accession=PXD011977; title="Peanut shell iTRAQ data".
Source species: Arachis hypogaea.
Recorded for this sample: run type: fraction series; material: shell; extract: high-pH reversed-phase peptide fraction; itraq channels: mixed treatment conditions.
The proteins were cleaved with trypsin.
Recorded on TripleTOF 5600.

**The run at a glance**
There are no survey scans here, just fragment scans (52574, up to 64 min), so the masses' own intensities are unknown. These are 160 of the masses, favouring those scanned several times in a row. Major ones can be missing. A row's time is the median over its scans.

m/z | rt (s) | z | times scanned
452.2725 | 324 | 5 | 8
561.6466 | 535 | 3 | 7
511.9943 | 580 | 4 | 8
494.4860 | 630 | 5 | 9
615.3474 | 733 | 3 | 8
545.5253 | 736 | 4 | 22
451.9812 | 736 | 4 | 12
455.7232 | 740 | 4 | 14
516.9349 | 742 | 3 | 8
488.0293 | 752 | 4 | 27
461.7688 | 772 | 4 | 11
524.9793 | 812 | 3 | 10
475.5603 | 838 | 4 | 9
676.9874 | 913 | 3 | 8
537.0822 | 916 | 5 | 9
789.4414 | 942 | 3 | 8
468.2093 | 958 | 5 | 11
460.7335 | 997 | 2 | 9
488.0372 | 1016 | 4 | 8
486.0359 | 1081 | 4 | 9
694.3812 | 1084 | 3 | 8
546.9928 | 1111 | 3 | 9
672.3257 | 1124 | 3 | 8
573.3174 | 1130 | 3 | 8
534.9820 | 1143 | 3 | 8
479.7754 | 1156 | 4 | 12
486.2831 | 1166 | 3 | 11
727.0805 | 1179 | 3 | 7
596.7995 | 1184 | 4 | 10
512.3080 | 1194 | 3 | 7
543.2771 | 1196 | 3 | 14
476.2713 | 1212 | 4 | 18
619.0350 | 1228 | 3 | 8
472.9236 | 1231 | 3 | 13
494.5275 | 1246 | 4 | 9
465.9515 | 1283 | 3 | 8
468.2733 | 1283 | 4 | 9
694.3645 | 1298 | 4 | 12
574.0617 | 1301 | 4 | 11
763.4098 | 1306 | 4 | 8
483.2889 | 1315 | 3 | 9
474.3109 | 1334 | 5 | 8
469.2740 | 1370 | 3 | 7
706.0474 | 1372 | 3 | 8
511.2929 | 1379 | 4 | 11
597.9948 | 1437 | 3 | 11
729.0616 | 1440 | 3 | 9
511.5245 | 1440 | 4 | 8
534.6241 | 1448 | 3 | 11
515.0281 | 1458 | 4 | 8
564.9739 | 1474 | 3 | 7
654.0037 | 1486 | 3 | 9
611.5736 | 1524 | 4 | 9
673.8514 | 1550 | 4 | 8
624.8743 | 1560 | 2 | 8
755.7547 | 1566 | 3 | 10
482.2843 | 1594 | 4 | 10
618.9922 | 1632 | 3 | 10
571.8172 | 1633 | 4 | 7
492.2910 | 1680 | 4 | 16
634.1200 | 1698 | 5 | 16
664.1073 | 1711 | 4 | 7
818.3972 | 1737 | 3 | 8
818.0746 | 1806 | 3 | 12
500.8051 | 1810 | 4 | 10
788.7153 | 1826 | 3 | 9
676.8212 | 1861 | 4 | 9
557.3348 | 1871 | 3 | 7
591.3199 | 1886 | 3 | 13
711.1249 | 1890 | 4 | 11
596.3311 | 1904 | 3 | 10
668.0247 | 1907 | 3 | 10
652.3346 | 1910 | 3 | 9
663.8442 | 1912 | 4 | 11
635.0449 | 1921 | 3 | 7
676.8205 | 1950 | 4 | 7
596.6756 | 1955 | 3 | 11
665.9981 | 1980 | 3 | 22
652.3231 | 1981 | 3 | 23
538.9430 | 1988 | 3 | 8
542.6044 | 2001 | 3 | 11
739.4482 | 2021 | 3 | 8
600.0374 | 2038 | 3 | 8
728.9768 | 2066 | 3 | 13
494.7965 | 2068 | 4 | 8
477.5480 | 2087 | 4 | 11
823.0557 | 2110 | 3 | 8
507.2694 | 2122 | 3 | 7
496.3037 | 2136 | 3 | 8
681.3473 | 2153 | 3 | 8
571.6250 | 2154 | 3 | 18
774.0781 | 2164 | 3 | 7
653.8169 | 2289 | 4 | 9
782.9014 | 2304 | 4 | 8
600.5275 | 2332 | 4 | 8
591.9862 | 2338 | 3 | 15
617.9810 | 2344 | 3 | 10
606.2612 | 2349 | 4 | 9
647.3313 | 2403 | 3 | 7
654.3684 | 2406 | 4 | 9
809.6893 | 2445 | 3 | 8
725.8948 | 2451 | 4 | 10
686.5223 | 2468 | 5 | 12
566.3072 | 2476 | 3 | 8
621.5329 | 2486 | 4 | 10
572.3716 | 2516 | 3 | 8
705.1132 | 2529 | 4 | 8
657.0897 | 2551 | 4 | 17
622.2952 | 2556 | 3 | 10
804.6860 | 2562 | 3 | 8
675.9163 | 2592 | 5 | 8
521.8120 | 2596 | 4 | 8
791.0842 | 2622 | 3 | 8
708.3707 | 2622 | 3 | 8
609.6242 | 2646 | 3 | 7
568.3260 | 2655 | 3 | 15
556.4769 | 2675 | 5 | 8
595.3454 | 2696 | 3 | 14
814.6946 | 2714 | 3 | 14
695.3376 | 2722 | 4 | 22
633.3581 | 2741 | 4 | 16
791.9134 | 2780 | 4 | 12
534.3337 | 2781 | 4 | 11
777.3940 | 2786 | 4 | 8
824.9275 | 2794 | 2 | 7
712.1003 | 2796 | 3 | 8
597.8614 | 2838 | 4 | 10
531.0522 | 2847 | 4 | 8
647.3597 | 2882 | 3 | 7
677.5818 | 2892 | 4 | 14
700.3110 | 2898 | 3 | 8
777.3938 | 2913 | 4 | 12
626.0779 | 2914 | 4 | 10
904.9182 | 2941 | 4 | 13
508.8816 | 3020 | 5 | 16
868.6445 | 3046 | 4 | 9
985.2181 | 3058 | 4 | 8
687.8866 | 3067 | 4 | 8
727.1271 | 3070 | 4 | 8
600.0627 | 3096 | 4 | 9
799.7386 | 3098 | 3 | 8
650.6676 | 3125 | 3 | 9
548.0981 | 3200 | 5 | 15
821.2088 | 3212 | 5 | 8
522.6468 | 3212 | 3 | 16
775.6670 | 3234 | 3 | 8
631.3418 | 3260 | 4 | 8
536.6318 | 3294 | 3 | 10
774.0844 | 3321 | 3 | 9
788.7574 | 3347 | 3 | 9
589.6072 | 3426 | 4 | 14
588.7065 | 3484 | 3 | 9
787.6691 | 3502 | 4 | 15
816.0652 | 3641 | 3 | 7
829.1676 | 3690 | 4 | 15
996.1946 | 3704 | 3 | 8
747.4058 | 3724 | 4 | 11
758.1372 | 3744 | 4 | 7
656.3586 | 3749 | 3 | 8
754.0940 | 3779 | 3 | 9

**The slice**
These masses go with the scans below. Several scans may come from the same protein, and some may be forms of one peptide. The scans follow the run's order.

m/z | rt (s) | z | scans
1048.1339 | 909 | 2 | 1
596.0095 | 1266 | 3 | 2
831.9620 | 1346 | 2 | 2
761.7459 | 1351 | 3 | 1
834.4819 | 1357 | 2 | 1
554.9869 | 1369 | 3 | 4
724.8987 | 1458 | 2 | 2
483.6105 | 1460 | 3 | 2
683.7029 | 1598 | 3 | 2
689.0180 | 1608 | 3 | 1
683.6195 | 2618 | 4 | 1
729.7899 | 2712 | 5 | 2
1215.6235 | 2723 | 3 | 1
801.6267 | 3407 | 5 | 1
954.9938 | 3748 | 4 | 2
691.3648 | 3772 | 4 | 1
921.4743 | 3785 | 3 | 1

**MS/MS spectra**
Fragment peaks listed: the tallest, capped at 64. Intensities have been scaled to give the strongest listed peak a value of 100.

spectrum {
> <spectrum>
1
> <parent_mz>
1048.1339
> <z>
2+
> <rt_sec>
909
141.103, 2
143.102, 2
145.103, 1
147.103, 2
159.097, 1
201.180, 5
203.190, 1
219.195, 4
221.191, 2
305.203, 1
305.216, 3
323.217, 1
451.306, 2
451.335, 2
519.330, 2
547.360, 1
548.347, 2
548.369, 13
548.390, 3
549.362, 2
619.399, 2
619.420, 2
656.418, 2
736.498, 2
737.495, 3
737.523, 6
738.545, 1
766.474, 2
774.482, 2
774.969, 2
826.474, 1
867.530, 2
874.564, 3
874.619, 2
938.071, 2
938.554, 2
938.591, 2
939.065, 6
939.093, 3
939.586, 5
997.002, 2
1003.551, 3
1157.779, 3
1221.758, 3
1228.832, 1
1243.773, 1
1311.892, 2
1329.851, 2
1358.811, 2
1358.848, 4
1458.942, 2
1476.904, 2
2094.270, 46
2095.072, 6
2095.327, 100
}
Explained peaks: y2 = 548.369, y3 = 619.399, b7-H2O++ = 656.418, b1 = 737.523, y4 = 766.474, b9++ = 774.482, y5 = 867.530, b2 = 874.564, y6 = 938.554, b5 = 1157.779, y9 = 1221.758, b7 = 1329.851, y10 = 1358.811, b8 = 1476.904, prec = 2095.327
Potential peptides:
- (+304.21)-K(+304.21)HGLLATFAPK(+304.21) (confidence 99%)
Protein: GS catalytic domain-containing protein (Ahy_A02g005534, A0A445E722)

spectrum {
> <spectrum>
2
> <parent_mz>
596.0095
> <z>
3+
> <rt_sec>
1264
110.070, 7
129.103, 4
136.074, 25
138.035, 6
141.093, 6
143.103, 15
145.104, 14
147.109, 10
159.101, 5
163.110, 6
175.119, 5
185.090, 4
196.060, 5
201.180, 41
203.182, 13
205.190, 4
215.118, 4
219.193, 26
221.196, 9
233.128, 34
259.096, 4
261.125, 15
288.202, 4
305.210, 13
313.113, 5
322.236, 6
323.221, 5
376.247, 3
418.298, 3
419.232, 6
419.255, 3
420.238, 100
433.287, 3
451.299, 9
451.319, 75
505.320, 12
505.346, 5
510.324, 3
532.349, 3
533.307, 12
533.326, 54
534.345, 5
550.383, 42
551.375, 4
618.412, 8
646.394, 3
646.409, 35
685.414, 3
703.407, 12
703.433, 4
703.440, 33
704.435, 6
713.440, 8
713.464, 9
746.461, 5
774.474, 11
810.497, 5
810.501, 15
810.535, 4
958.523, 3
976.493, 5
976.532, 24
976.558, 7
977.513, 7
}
Explained peaks: imm Y = 136.074, int(PY-CO) = 233.128, int(PY) = 261.125, b1 = 420.238, y1 = 451.319, a2 = 505.320, y7-H2O++ = 533.307, b2 = 533.326, y2 = 550.383, a3 = 618.412, b3 = 646.409, b4-H2O = 685.414, b4 = 703.433, y3 = 713.440, b5 = 774.474, y4 = 810.501, b7-H2O = 958.523, b7 = 976.532
Potential peptides:
- (+304.21)-DLLGASDPYVK(+304.21) (confidence 99%)
Protein: Synaptotagmin (Ahy_A03g016421, A0A445E374)

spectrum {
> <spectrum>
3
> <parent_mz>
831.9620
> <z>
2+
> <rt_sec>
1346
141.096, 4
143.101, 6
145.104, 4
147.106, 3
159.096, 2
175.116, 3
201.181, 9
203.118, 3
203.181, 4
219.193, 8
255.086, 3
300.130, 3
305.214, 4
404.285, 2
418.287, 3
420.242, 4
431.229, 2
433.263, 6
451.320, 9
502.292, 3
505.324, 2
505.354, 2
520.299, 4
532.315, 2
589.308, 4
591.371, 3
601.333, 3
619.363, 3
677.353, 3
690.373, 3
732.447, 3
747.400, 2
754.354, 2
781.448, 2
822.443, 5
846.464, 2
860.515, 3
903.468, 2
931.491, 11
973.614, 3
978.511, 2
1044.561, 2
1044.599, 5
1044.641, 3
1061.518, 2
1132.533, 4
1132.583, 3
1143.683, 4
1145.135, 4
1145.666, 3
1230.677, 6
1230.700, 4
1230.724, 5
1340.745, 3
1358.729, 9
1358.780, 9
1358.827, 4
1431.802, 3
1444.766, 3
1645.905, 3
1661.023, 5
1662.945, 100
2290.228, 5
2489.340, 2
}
Explained peaks: y1 = 175.116, y3 = 431.229, b1 = 433.263, b2-H2O = 502.292, b2 = 520.299, y5 = 589.308, a3 = 591.371, b3 = 619.363, b4 = 732.447, b6 = 860.515, y9 = 931.491, b7 = 973.614, y10 = 1044.561, b9-H2O = 1143.683, y12 = 1230.677
Potential peptides:
- (+304.21)-QSVLGAITSAQQR (confidence 99%)
Protein: eRF1/Pelota-like N-terminal domain-containing protein (Ahy_A05g022579, A0A445D0X9)

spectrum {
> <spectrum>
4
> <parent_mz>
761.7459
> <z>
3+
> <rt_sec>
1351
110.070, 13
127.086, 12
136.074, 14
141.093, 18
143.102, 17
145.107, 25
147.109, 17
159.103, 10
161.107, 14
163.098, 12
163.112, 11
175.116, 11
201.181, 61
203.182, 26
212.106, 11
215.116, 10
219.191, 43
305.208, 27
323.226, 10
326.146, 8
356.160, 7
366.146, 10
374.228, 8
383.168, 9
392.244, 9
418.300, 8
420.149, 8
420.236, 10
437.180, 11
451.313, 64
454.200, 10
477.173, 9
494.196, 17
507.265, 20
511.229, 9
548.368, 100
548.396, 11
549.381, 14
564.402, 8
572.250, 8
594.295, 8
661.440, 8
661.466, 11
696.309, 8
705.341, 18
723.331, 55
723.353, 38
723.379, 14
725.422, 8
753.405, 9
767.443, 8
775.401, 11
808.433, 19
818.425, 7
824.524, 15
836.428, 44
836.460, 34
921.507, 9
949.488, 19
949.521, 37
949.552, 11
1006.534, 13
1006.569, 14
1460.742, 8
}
Explained peaks: imm Y = 136.074, int(PNN) = 326.146, int(GPNN) = 383.168, b1 = 392.244, y1 = 451.313, b2 = 507.265, y2 = 548.368, b3 = 594.295, y3 = 661.466, b4-H2O = 705.341, b4 = 723.353, a5 = 808.433, b5-H2O = 818.425, y4 = 824.524, b5 = 836.428, y12-H2O++ = 836.460, b6 = 949.521, b7 = 1006.534
Potential peptides:
- (+304.21)-SDSELLGPNNQYLPK(+304.21) (confidence 99%)
Protein: Mitogen-activated protein kinase (Ahy_B03g061716, A0A444ZRX3)

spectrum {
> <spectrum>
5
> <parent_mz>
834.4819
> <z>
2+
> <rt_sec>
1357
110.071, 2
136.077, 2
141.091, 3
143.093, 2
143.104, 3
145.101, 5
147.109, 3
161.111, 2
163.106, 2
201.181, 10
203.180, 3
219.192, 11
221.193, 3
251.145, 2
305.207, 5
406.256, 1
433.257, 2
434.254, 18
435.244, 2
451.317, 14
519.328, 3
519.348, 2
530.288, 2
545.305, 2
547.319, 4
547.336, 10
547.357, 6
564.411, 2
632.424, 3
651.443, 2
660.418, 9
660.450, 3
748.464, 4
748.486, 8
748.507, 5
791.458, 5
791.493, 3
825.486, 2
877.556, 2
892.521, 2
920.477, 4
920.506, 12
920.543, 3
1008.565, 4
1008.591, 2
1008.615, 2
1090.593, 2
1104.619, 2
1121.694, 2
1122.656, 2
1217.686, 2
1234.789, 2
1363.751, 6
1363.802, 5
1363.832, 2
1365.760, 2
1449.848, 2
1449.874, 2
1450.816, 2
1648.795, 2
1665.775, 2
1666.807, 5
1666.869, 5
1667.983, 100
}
Explained peaks: a1 = 406.256, b1 = 434.254, y1 = 451.317, a2 = 519.348, b2 = 547.336, y2 = 564.411, a3 = 632.424, y3 = 651.443, b3 = 660.418, y4 = 748.486, b4 = 791.458, prec-H2O++ = 825.486, b5 = 920.506, y6 = 1008.565, y7-NH3 = 1104.619, b8 = 1217.686, prec = 1667.983
Potential peptides:
- (+304.21)-ELIMEPSIK(+304.21) (confidence 99%)
Protein: Synaptotagmin (Ahy_A03g016421, A0A445E374)

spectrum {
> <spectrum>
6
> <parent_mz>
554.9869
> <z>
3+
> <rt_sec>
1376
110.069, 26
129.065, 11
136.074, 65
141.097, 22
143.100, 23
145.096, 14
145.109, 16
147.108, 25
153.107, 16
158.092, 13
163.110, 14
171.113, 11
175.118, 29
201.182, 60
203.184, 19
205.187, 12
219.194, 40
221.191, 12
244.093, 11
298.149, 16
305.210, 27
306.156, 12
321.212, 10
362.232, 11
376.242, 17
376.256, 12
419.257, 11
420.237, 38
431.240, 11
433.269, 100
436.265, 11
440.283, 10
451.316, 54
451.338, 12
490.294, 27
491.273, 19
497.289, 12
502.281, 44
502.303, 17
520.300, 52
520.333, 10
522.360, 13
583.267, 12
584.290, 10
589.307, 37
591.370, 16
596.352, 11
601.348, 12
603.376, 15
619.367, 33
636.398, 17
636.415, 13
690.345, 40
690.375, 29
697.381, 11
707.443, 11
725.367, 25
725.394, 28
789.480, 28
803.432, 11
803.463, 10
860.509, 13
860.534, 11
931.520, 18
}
The same neutral mass as scan 3, in a different charge state. Recurring here: scan 3's b1, b2, b3, b6, y1 and y5.
Explained peaks: y1-NH3 = 158.092, y1 = 175.118, intact tag = 305.210, b1 = 433.269, b2 = 520.300, y5 = 589.307, a3 = 591.370, b3 = 619.367, y6 = 690.345, b5 = 789.480, y7 = 803.432, b6 = 860.509
Potential peptides:
- (+304.21)-QSVLGAITSAQQR (confidence 99%)
Protein: eRF1/Pelota-like N-terminal domain-containing protein (Ahy_A05g022579, A0A445D0X9)

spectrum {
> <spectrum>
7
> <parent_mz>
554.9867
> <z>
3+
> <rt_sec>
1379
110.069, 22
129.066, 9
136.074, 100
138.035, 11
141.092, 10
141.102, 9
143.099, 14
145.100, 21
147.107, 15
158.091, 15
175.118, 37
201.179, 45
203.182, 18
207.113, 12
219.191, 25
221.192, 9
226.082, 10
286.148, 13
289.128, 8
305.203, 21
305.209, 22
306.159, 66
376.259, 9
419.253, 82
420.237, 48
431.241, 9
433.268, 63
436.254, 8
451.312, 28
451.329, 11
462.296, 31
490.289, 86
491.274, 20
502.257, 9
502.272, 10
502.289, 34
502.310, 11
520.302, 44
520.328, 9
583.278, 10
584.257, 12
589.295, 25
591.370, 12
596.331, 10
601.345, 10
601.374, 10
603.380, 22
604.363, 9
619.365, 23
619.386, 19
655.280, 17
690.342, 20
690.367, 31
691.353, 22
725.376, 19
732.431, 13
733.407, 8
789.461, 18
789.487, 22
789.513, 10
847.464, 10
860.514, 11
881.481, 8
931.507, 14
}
The same precursor as scan 6 and at about the same time. Shared peaks include scan 6's b1, b2, b3, b5, b6, y1, y5 and y6.
Explained peaks: y1-NH3 = 158.091, y1 = 175.118, y2-NH3 = 286.148, y3 = 431.241, b1 = 433.268, y4 = 502.272, b2-H2O = 502.289, b2 = 520.302, y5 = 589.295, a3 = 591.370, b3 = 619.365, y6 = 690.342, b5 = 789.487, b6 = 860.514, y9 = 931.507
Potential peptides:
- (+304.21)-QSVLGAITSAQQR (confidence 99%)
Protein: eRF1/Pelota-like N-terminal domain-containing protein (Ahy_A05g022579, A0A445D0X9)

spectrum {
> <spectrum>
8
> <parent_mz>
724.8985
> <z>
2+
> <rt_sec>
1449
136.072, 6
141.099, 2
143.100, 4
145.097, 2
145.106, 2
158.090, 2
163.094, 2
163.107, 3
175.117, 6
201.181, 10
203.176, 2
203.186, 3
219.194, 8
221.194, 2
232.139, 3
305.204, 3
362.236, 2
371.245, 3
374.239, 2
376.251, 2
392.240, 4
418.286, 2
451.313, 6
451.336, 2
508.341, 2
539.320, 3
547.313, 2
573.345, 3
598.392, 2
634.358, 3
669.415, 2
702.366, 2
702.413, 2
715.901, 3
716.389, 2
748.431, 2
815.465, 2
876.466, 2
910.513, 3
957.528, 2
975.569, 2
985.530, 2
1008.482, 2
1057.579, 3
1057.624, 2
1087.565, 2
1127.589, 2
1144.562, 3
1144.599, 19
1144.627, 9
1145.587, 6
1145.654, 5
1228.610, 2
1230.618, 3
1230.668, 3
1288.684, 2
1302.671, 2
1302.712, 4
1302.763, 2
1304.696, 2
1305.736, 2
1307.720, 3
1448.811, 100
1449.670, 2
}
Explained peaks: y1-NH3 = 158.090, y1 = 175.117, b1 = 392.240, b2 = 539.320, y5 = 547.313, y6 = 634.358, b3 = 702.366, prec-H2O++ = 715.901, prec-NH3++ = 716.389, b4 = 815.465, y8 = 910.513, b6-H2O = 985.530, y9 = 1057.579, prec = 1448.811
Potential peptides:
- (+304.21)-SFYISTIASR (confidence 90%)
Protein: Allene oxide synthase (Ahy_A10g046823, A0A445B0S3)

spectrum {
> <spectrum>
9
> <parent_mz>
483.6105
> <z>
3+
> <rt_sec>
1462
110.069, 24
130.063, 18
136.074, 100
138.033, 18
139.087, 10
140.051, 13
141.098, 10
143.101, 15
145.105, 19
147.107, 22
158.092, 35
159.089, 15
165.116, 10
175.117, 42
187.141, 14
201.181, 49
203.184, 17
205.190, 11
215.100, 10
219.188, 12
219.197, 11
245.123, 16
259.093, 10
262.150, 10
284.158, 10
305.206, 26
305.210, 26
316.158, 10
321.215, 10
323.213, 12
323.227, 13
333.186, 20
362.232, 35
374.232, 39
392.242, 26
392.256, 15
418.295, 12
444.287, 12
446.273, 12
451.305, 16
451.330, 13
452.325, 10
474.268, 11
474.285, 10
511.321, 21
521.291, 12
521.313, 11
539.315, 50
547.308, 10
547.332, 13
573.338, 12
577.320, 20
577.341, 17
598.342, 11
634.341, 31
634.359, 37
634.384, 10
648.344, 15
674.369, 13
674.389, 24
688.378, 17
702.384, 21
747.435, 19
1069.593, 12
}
The same neutral mass as scan 8, in a different charge state and at about the same time. Recurring here: scan 8's b1, b2, y1 and y6.
Explained peaks: imm Y = 136.074, y1-NH3 = 158.092, y1 = 175.117, y2-NH3 = 245.123, y2 = 262.150, intact tag = 305.210, y3-NH3 = 316.158, y3 = 333.186, b1 = 392.242, y4 = 446.273, a2 = 511.321, b2 = 539.315, y6 = 634.359, a3 = 674.389, b3 = 702.384, y7 = 747.435
Potential peptides:
- (+304.21)-SFYISTIASR (confidence 99%)
Protein: Allene oxide synthase (Ahy_A10g046823, A0A445B0S3)

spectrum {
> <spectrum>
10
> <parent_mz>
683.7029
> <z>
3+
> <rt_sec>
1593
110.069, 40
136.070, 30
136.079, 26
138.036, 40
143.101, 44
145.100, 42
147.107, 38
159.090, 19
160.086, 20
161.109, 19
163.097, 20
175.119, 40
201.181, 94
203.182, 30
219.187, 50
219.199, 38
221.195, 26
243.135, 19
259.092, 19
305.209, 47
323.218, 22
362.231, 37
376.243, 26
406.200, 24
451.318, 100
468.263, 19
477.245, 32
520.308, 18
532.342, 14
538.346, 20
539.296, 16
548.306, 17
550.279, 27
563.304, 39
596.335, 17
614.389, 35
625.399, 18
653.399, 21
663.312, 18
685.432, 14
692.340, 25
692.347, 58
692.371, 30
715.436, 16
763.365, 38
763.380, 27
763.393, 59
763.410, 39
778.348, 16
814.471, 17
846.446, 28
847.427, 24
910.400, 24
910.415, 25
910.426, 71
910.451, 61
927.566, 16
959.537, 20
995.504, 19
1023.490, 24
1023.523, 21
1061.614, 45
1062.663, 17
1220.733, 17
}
Explained peaks: imm Y = 136.079, b1 = 362.231, y1 = 451.318, b3 = 563.304, y2 = 614.389, y3 = 685.432, b4 = 692.347, b5 = 763.393, y4 = 814.471, b6 = 910.426, b7 = 1023.523
Potential peptides:
- (+304.21)-GSNEAM(+15.99)LVIEAYK(+304.21) (confidence 99%)
Protein: DUF3700 domain-containing protein (Ahy_A08g040233, A0A445BYK5)

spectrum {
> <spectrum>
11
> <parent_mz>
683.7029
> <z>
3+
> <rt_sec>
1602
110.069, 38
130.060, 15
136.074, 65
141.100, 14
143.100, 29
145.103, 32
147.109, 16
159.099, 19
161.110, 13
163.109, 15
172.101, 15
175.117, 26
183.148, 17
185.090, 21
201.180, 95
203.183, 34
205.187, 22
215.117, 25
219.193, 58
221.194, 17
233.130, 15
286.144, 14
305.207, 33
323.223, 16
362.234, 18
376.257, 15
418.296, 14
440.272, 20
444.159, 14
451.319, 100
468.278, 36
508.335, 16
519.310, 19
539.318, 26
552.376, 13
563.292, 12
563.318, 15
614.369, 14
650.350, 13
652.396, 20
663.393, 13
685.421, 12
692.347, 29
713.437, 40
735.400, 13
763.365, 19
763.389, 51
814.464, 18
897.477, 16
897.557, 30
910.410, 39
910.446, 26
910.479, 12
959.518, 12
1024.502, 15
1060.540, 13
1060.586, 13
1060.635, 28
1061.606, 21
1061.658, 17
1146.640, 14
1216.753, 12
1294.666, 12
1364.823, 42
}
Same precursor as scan 10 and at about the same time. Recurring here: that scan's b1, b3, b4, b5, b6, y1, y3 and y4.
Explained peaks: imm Y = 136.074, b1 = 362.234, y1 = 451.319, b3 = 563.318, y3 = 685.421, b4 = 692.347, y10-NH3++ = 735.400, b5 = 763.389, y4 = 814.464, b6 = 910.410
Potential peptides:
- (+304.21)-GSNEAM(+15.99)LVIEAYK(+304.21) (confidence 99%)
Protein: DUF3700 domain-containing protein (Ahy_A08g040233, A0A445BYK5)

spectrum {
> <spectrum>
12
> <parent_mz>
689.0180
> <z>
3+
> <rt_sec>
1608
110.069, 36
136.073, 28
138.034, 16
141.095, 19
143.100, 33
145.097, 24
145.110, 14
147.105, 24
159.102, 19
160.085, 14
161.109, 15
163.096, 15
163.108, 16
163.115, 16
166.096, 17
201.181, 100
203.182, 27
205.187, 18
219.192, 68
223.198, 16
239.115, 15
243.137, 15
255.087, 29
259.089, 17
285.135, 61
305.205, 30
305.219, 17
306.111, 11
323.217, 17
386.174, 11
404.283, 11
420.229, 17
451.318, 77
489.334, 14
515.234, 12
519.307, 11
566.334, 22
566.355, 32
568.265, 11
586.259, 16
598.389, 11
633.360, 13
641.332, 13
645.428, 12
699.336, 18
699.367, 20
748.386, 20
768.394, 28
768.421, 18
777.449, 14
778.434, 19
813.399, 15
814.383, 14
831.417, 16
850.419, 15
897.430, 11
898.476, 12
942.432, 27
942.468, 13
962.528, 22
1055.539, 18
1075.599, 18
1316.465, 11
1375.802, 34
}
Explained peaks: imm H = 110.069, b2 = 285.135, y1 = 451.318, b4 = 515.234, y2 = 566.355, b5 = 586.259, b6 = 699.336, y4 = 768.394, b7 = 813.399, y12-H2O++ = 831.417, y5 = 897.430, b8 = 942.432
Potential peptides:
- FHTEALNELLESDDK(+304.21) (confidence 99%)
Protein: eRF1/Pelota-like N-terminal domain-containing protein (Ahy_A05g022579, A0A445D0X9)

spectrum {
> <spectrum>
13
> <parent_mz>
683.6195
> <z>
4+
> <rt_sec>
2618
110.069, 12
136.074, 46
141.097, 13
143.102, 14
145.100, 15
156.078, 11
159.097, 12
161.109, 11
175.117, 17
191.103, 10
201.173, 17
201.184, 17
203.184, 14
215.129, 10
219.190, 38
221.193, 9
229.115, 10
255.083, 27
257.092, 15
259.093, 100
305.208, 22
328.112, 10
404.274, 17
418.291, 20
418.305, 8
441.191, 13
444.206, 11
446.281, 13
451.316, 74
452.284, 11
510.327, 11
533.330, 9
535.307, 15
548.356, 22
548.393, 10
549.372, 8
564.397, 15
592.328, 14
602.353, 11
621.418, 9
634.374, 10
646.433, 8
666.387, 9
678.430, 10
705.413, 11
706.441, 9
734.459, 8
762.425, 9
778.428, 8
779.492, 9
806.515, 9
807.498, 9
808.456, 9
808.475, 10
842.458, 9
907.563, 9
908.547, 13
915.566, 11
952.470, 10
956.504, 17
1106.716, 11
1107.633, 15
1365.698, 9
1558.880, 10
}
Explained peaks: imm H = 110.069, imm Y = 136.074, intact tag = 305.208, y1 = 451.316, b7++ = 535.307, y2 = 564.397, b3 = 592.328, y3 = 621.418, y4 = 678.430, b4 = 705.413, b5 = 842.458, b6 = 956.504, b12 = 1558.880
Potential peptides:
- (+304.21)-SEAIHNIIFTAGFNAYGGLK(+304.21) (confidence 90%)
Protein: Allene oxide synthase (Ahy_A10g046823, A0A445B0S3)

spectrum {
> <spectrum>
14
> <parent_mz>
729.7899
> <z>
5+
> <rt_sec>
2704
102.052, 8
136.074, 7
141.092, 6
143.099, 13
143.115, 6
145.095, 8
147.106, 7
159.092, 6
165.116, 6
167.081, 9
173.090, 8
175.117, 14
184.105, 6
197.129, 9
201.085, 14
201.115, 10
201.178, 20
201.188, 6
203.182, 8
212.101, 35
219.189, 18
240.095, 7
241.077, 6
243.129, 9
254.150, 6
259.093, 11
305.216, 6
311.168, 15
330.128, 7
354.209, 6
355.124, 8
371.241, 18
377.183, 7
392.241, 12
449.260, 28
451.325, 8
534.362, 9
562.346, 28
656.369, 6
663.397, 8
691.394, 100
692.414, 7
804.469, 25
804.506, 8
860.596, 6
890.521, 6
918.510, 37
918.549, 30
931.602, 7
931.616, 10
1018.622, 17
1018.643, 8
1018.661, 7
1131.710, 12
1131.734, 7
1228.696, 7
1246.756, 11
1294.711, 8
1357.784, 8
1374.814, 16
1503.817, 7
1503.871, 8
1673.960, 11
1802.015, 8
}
Explained peaks: int(TA-CO) = 145.095, int(TA) = 173.090, y1 = 175.117, int(PV) = 197.129, int(EA) = 201.085, int(NP) = 212.101, int(EE) = 259.093, int(PNV) = 311.168, int(EAE) = 330.128, y3-NH3 = 354.209, y3 = 371.241, b1 = 392.241, b2 = 449.260, a3 = 534.362, b3 = 562.346, a4 = 663.397, b4 = 691.394, b5 = 804.469, a6 = 890.521, b6 = 918.510, y6 = 931.602, y7 = 1018.622, y8 = 1131.710, b9 = 1228.696, y9 = 1246.756, y10-NH3 = 1357.784, y10 = 1374.814, y11 = 1503.817, y13 = 1673.960
Potential peptides:
- (+304.21)-SGLEINPNVTAIEAEEGLEQDLSAGK(+304.21)PVR (confidence 99%)
Protein: GS catalytic domain-containing protein (Ahy_A02g005534, A0A445E722)

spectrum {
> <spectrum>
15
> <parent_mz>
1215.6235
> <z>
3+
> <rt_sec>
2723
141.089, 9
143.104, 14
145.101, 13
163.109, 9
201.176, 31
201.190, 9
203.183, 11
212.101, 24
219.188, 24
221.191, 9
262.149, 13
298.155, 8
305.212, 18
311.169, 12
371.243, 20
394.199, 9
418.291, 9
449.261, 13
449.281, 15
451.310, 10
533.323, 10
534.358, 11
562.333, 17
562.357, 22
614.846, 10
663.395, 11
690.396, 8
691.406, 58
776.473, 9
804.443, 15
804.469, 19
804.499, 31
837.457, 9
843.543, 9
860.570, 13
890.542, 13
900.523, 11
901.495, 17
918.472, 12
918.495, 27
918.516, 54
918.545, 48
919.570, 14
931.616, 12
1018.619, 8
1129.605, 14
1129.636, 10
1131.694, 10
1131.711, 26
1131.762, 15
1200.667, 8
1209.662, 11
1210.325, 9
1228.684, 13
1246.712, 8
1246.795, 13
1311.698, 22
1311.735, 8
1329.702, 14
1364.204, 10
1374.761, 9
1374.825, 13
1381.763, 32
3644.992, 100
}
The same neutral mass as scan 14, at another charge and at about the same time. Shared peaks include scan 14's b5, b6, b9, y3, y6, y7, y8 and y10.
Explained peaks: intact tag = 305.212, int(PNV) = 311.169, y3 = 371.243, b2 = 449.261, a3 = 534.358, b3 = 562.357, a4 = 663.395, b4 = 691.406, b5 = 804.469, y5-NH3 = 843.543, y5 = 860.570, b6-H2O = 900.523, b6-NH3 = 901.495, b6 = 918.516, y6 = 931.616, y7 = 1018.619, b8 = 1129.605, y8 = 1131.711, prec-H2O+++ = 1209.662, b9 = 1228.684, b10-H2O = 1311.735, y23++ = 1364.204, y10 = 1374.825
Potential peptides:
- (+304.21)-SGLEINPNVTAIEAEEGLEQDLSAGK(+304.21)PVR (confidence 90%)
Protein: GS catalytic domain-containing protein (Ahy_A02g005534, A0A445E722)

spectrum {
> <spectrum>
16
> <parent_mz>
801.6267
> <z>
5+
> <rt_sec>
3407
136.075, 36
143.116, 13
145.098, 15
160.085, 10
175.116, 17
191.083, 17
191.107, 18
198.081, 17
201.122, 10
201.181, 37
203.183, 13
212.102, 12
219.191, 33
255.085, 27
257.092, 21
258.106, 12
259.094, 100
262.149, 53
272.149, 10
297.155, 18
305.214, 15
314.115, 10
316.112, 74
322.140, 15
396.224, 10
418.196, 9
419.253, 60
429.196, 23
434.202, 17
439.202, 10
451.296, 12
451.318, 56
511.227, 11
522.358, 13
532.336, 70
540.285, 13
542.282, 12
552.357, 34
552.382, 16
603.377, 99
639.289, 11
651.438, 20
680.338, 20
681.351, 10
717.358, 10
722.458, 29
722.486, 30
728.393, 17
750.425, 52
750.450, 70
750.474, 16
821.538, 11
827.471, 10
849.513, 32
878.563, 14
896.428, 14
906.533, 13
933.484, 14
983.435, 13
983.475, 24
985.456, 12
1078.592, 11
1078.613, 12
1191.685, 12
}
Explained peaks: imm Y = 136.075, intact tag = 305.214, int(GYT) = 322.140, b1 = 419.253, y1 = 451.318, b2 = 532.336, y2 = 552.357, b3 = 603.377, y3 = 651.438, y4 = 722.458, b4 = 750.450, y5 = 821.538, b5 = 849.513, y6 = 878.563, b6 = 906.533
Potential peptides:
- (+304.21)-NLAFVGNGLQELGYTIVSTGGTASALESAGVAVTK(+304.21) (confidence 90%)
Protein: MGS-like domain-containing protein (Ahy_B10g106236, A0A444XA98)

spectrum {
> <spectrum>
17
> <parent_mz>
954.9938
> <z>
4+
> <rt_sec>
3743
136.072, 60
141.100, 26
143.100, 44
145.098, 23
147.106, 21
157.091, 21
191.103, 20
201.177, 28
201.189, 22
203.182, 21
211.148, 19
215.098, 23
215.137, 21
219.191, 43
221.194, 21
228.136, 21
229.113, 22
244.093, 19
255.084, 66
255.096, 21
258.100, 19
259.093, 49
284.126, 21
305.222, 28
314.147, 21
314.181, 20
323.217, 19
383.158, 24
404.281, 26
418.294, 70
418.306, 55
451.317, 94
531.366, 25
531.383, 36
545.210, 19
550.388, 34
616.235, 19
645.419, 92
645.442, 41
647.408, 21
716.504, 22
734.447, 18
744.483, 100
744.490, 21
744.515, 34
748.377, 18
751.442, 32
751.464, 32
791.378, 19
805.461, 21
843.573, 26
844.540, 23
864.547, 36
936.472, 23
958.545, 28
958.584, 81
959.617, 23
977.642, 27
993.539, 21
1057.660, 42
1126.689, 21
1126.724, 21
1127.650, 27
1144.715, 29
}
Explained peaks: int(GGE) = 244.093, int(NQA) = 314.147, b1 = 418.294, y1 = 451.317, b2 = 531.383, y2 = 550.388, b3 = 645.419, y3-NH3 = 647.408, a4 = 716.504, y4-NH3 = 734.447, b4 = 744.490, y4 = 751.464, b5 = 843.573, y5 = 864.547, b6 = 958.584, y6-H2O = 959.617, y6 = 977.642, b7 = 1057.660, b8-H2O = 1126.689, b8-NH3 = 1127.650
Potential peptides:
- (+304.21)-ILNVVDVSYGGENGFNQAIELSSEILSNVK(+304.21) (confidence 90%)
Protein: eRF1/Pelota-like N-terminal domain-containing protein (Ahy_A05g022579, A0A445D0X9)

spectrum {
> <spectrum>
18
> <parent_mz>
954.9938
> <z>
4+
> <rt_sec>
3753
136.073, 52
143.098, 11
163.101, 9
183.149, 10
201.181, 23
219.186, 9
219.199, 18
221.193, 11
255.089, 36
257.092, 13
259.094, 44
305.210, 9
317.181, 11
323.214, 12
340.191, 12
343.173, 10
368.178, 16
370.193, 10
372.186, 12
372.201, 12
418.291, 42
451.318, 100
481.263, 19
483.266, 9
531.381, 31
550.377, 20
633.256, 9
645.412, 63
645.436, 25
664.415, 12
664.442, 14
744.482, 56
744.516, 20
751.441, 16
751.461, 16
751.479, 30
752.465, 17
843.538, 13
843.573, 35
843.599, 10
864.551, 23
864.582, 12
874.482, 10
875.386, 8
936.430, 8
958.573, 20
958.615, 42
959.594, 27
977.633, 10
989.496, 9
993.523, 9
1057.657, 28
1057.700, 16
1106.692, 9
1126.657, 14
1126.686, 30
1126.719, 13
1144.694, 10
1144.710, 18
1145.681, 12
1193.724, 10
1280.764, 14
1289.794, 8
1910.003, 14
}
The same precursor as scan 17 and at about the same time. Recurring here: scan 17's b5, b6, b7, y1, y2, y4, y5 and y6.
Explained peaks: b1 = 418.291, y1 = 451.318, b2 = 531.381, y2 = 550.377, b3 = 645.412, y3 = 664.442, b4 = 744.482, y4 = 751.461, b5 = 843.573, y5 = 864.551, b6 = 958.573, y6 = 977.633, b7 = 1057.657, y7 = 1106.692, b8-H2O = 1126.686, b8 = 1144.694, y8 = 1193.724
Potential peptides:
- (+304.21)-ILNVVDVSYGGENGFNQAIELSSEILSNVK(+304.21) (confidence 99%)
Protein: eRF1/Pelota-like N-terminal domain-containing protein (Ahy_A05g022579, A0A445D0X9)

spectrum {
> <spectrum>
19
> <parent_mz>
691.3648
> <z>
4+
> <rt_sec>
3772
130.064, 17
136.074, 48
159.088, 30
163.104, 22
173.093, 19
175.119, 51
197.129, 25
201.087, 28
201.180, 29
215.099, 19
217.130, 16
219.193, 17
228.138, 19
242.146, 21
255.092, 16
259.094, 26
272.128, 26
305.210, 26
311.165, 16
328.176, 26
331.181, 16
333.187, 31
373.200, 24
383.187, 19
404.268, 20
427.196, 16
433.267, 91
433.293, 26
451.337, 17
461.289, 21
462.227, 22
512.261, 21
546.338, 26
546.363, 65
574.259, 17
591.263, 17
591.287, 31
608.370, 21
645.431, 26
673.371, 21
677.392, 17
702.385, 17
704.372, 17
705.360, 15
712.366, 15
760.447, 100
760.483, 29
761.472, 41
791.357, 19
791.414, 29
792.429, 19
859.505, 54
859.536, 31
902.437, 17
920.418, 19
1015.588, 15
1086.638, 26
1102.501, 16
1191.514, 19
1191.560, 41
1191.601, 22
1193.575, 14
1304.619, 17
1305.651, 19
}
Explained peaks: y1 = 175.119, intact tag = 305.210, y3 = 333.187, b1 = 433.267, y4 = 462.227, b2 = 546.363, y5 = 591.263, b3 = 645.431, b4 = 760.447, b5 = 859.505, y8-H2O = 902.437, y8 = 920.418, b7 = 1015.588, b8 = 1086.638, y10-H2O = 1102.501, y11 = 1191.560, y12 = 1304.619
Potential peptides:
- (+304.21)-QLVDVVGAMLQIAEAESLEEGTR (confidence 99%)
Protein: Mitogen-activated protein kinase (Ahy_B03g061716, A0A444ZRX3)

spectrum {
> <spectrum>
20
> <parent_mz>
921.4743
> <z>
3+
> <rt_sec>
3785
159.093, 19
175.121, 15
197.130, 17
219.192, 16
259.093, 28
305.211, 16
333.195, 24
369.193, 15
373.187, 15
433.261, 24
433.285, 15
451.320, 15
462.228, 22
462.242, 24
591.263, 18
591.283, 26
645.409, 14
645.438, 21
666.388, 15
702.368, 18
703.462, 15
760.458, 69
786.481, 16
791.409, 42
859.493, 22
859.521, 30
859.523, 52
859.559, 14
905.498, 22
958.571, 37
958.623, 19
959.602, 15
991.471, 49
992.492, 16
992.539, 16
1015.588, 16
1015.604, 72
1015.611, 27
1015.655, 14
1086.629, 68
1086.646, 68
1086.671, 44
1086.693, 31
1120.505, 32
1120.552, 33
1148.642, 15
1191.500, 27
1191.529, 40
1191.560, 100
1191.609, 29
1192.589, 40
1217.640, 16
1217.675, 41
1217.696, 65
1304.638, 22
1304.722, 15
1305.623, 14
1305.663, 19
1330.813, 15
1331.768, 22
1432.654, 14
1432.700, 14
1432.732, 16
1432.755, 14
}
Same neutral mass as scan 19, at another charge and at about the same time. Recurring here: scan 19's b4, b5, b7, b8, y1, y4, y11 and y12.
Explained peaks: y1 = 175.121, intact tag = 305.211, y4 = 462.228, y5 = 591.283, b4 = 760.458, b5 = 859.521, b6 = 958.571, y9 = 991.471, b7 = 1015.611, b8 = 1086.646, y10 = 1120.505, y11 = 1191.560, b9 = 1217.696, y12 = 1304.638, y13 = 1432.700
Potential peptides:
- (+304.21)-QLVDVVGAMLQIAEAESLEEGTR (confidence 99%)
Protein: Mitogen-activated protein kinase (Ahy_B03g061716, A0A444ZRX3)

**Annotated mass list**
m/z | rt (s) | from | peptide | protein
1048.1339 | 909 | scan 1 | (+304.21)-K(+304.21)HGLLATFAPK(+304.21) | GS catalytic domain-containing protein (A0A445E722)
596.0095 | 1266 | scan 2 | (+304.21)-DLLGASDPYVK(+304.21) | Synaptotagmin (A0A445E374)
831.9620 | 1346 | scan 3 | (+304.21)-QSVLGAITSAQQR | eRF1/Pelota-like N-terminal domain-containing protein (A0A445D0X9)
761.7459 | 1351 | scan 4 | (+304.21)-SDSELLGPNNQYLPK(+304.21) | Mitogen-activated protein kinase (A0A444ZRX3)
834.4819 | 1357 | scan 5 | (+304.21)-ELIMEPSIK(+304.21) | Synaptotagmin (A0A445E374)
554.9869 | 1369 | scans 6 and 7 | (+304.21)-QSVLGAITSAQQR | eRF1/Pelota-like N-terminal domain-containing protein (A0A445D0X9)
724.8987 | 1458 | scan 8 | (+304.21)-SFYISTIASR | Allene oxide synthase (A0A445B0S3)
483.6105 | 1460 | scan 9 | (+304.21)-SFYISTIASR | Allene oxide synthase (A0A445B0S3)
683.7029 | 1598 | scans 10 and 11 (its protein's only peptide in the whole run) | (+304.21)-GSNEAM(+15.99)LVIEAYK(+304.21) | DUF3700 domain-containing protein (A0A445BYK5) (rests on one peptide)
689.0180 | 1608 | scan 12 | FHTEALNELLESDDK(+304.21) | eRF1/Pelota-like N-terminal domain-containing protein (A0A445D0X9)
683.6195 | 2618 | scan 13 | (+304.21)-SEAIHNIIFTAGFNAYGGLK(+304.21) | Allene oxide synthase (A0A445B0S3)
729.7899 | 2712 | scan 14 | (+304.21)-SGLEINPNVTAIEAEEGLEQDLSAGK(+304.21)PVR | GS catalytic domain-containing protein (A0A445E722)
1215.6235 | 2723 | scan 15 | (+304.21)-SGLEINPNVTAIEAEEGLEQDLSAGK(+304.21)PVR | GS catalytic domain-containing protein (A0A445E722)
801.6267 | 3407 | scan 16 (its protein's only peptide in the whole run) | (+304.21)-NLAFVGNGLQELGYTIVSTGGTASALESAGVAVTK(+304.21) | MGS-like domain-containing protein (A0A444XA98) (rests on one peptide)
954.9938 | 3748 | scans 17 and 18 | (+304.21)-ILNVVDVSYGGENGFNQAIELSSEILSNVK(+304.21) | eRF1/Pelota-like N-terminal domain-containing protein (A0A445D0X9)
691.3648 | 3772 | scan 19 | (+304.21)-QLVDVVGAMLQIAEAESLEEGTR | Mitogen-activated protein kinase (A0A444ZRX3)
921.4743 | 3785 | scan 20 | (+304.21)-QLVDVVGAMLQIAEAESLEEGTR | Mitogen-activated protein kinase (A0A444ZRX3)

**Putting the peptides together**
- Scans 1, 14 and 15: 2 peptides of GS catalytic domain-containing protein (Ahy_A02g005534, A0A445E722). These scans cover residues 170-198 and 612-622 of its 828 residues.
- Scans 2 and 5: 2 peptides of Synaptotagmin (Ahy_A03g016421, A0A445E374). These scans cover residues 139-147 and 276-286 of its 537 residues.
- Scans 3, 6, 7, 12, 17 and 18: 3 peptides of eRF1/Pelota-like N-terminal domain-containing protein (Ahy_A05g022579, A0A445D0X9). These scans cover residues 200-212, 262-276 and 383-412 of its 568 residues.
- Scans 4, 19 and 20: 2 peptides of Mitogen-activated protein kinase (Ahy_B03g061716, A0A444ZRX3). These scans cover residues 270-292 and 1016-1030 of its 1407 residues.
- Scans 8, 9 and 13: 2 peptides of Allene oxide synthase (Ahy_A10g046823, A0A445B0S3). These scans cover residues 129-138 and 273-292 of its 484 residues.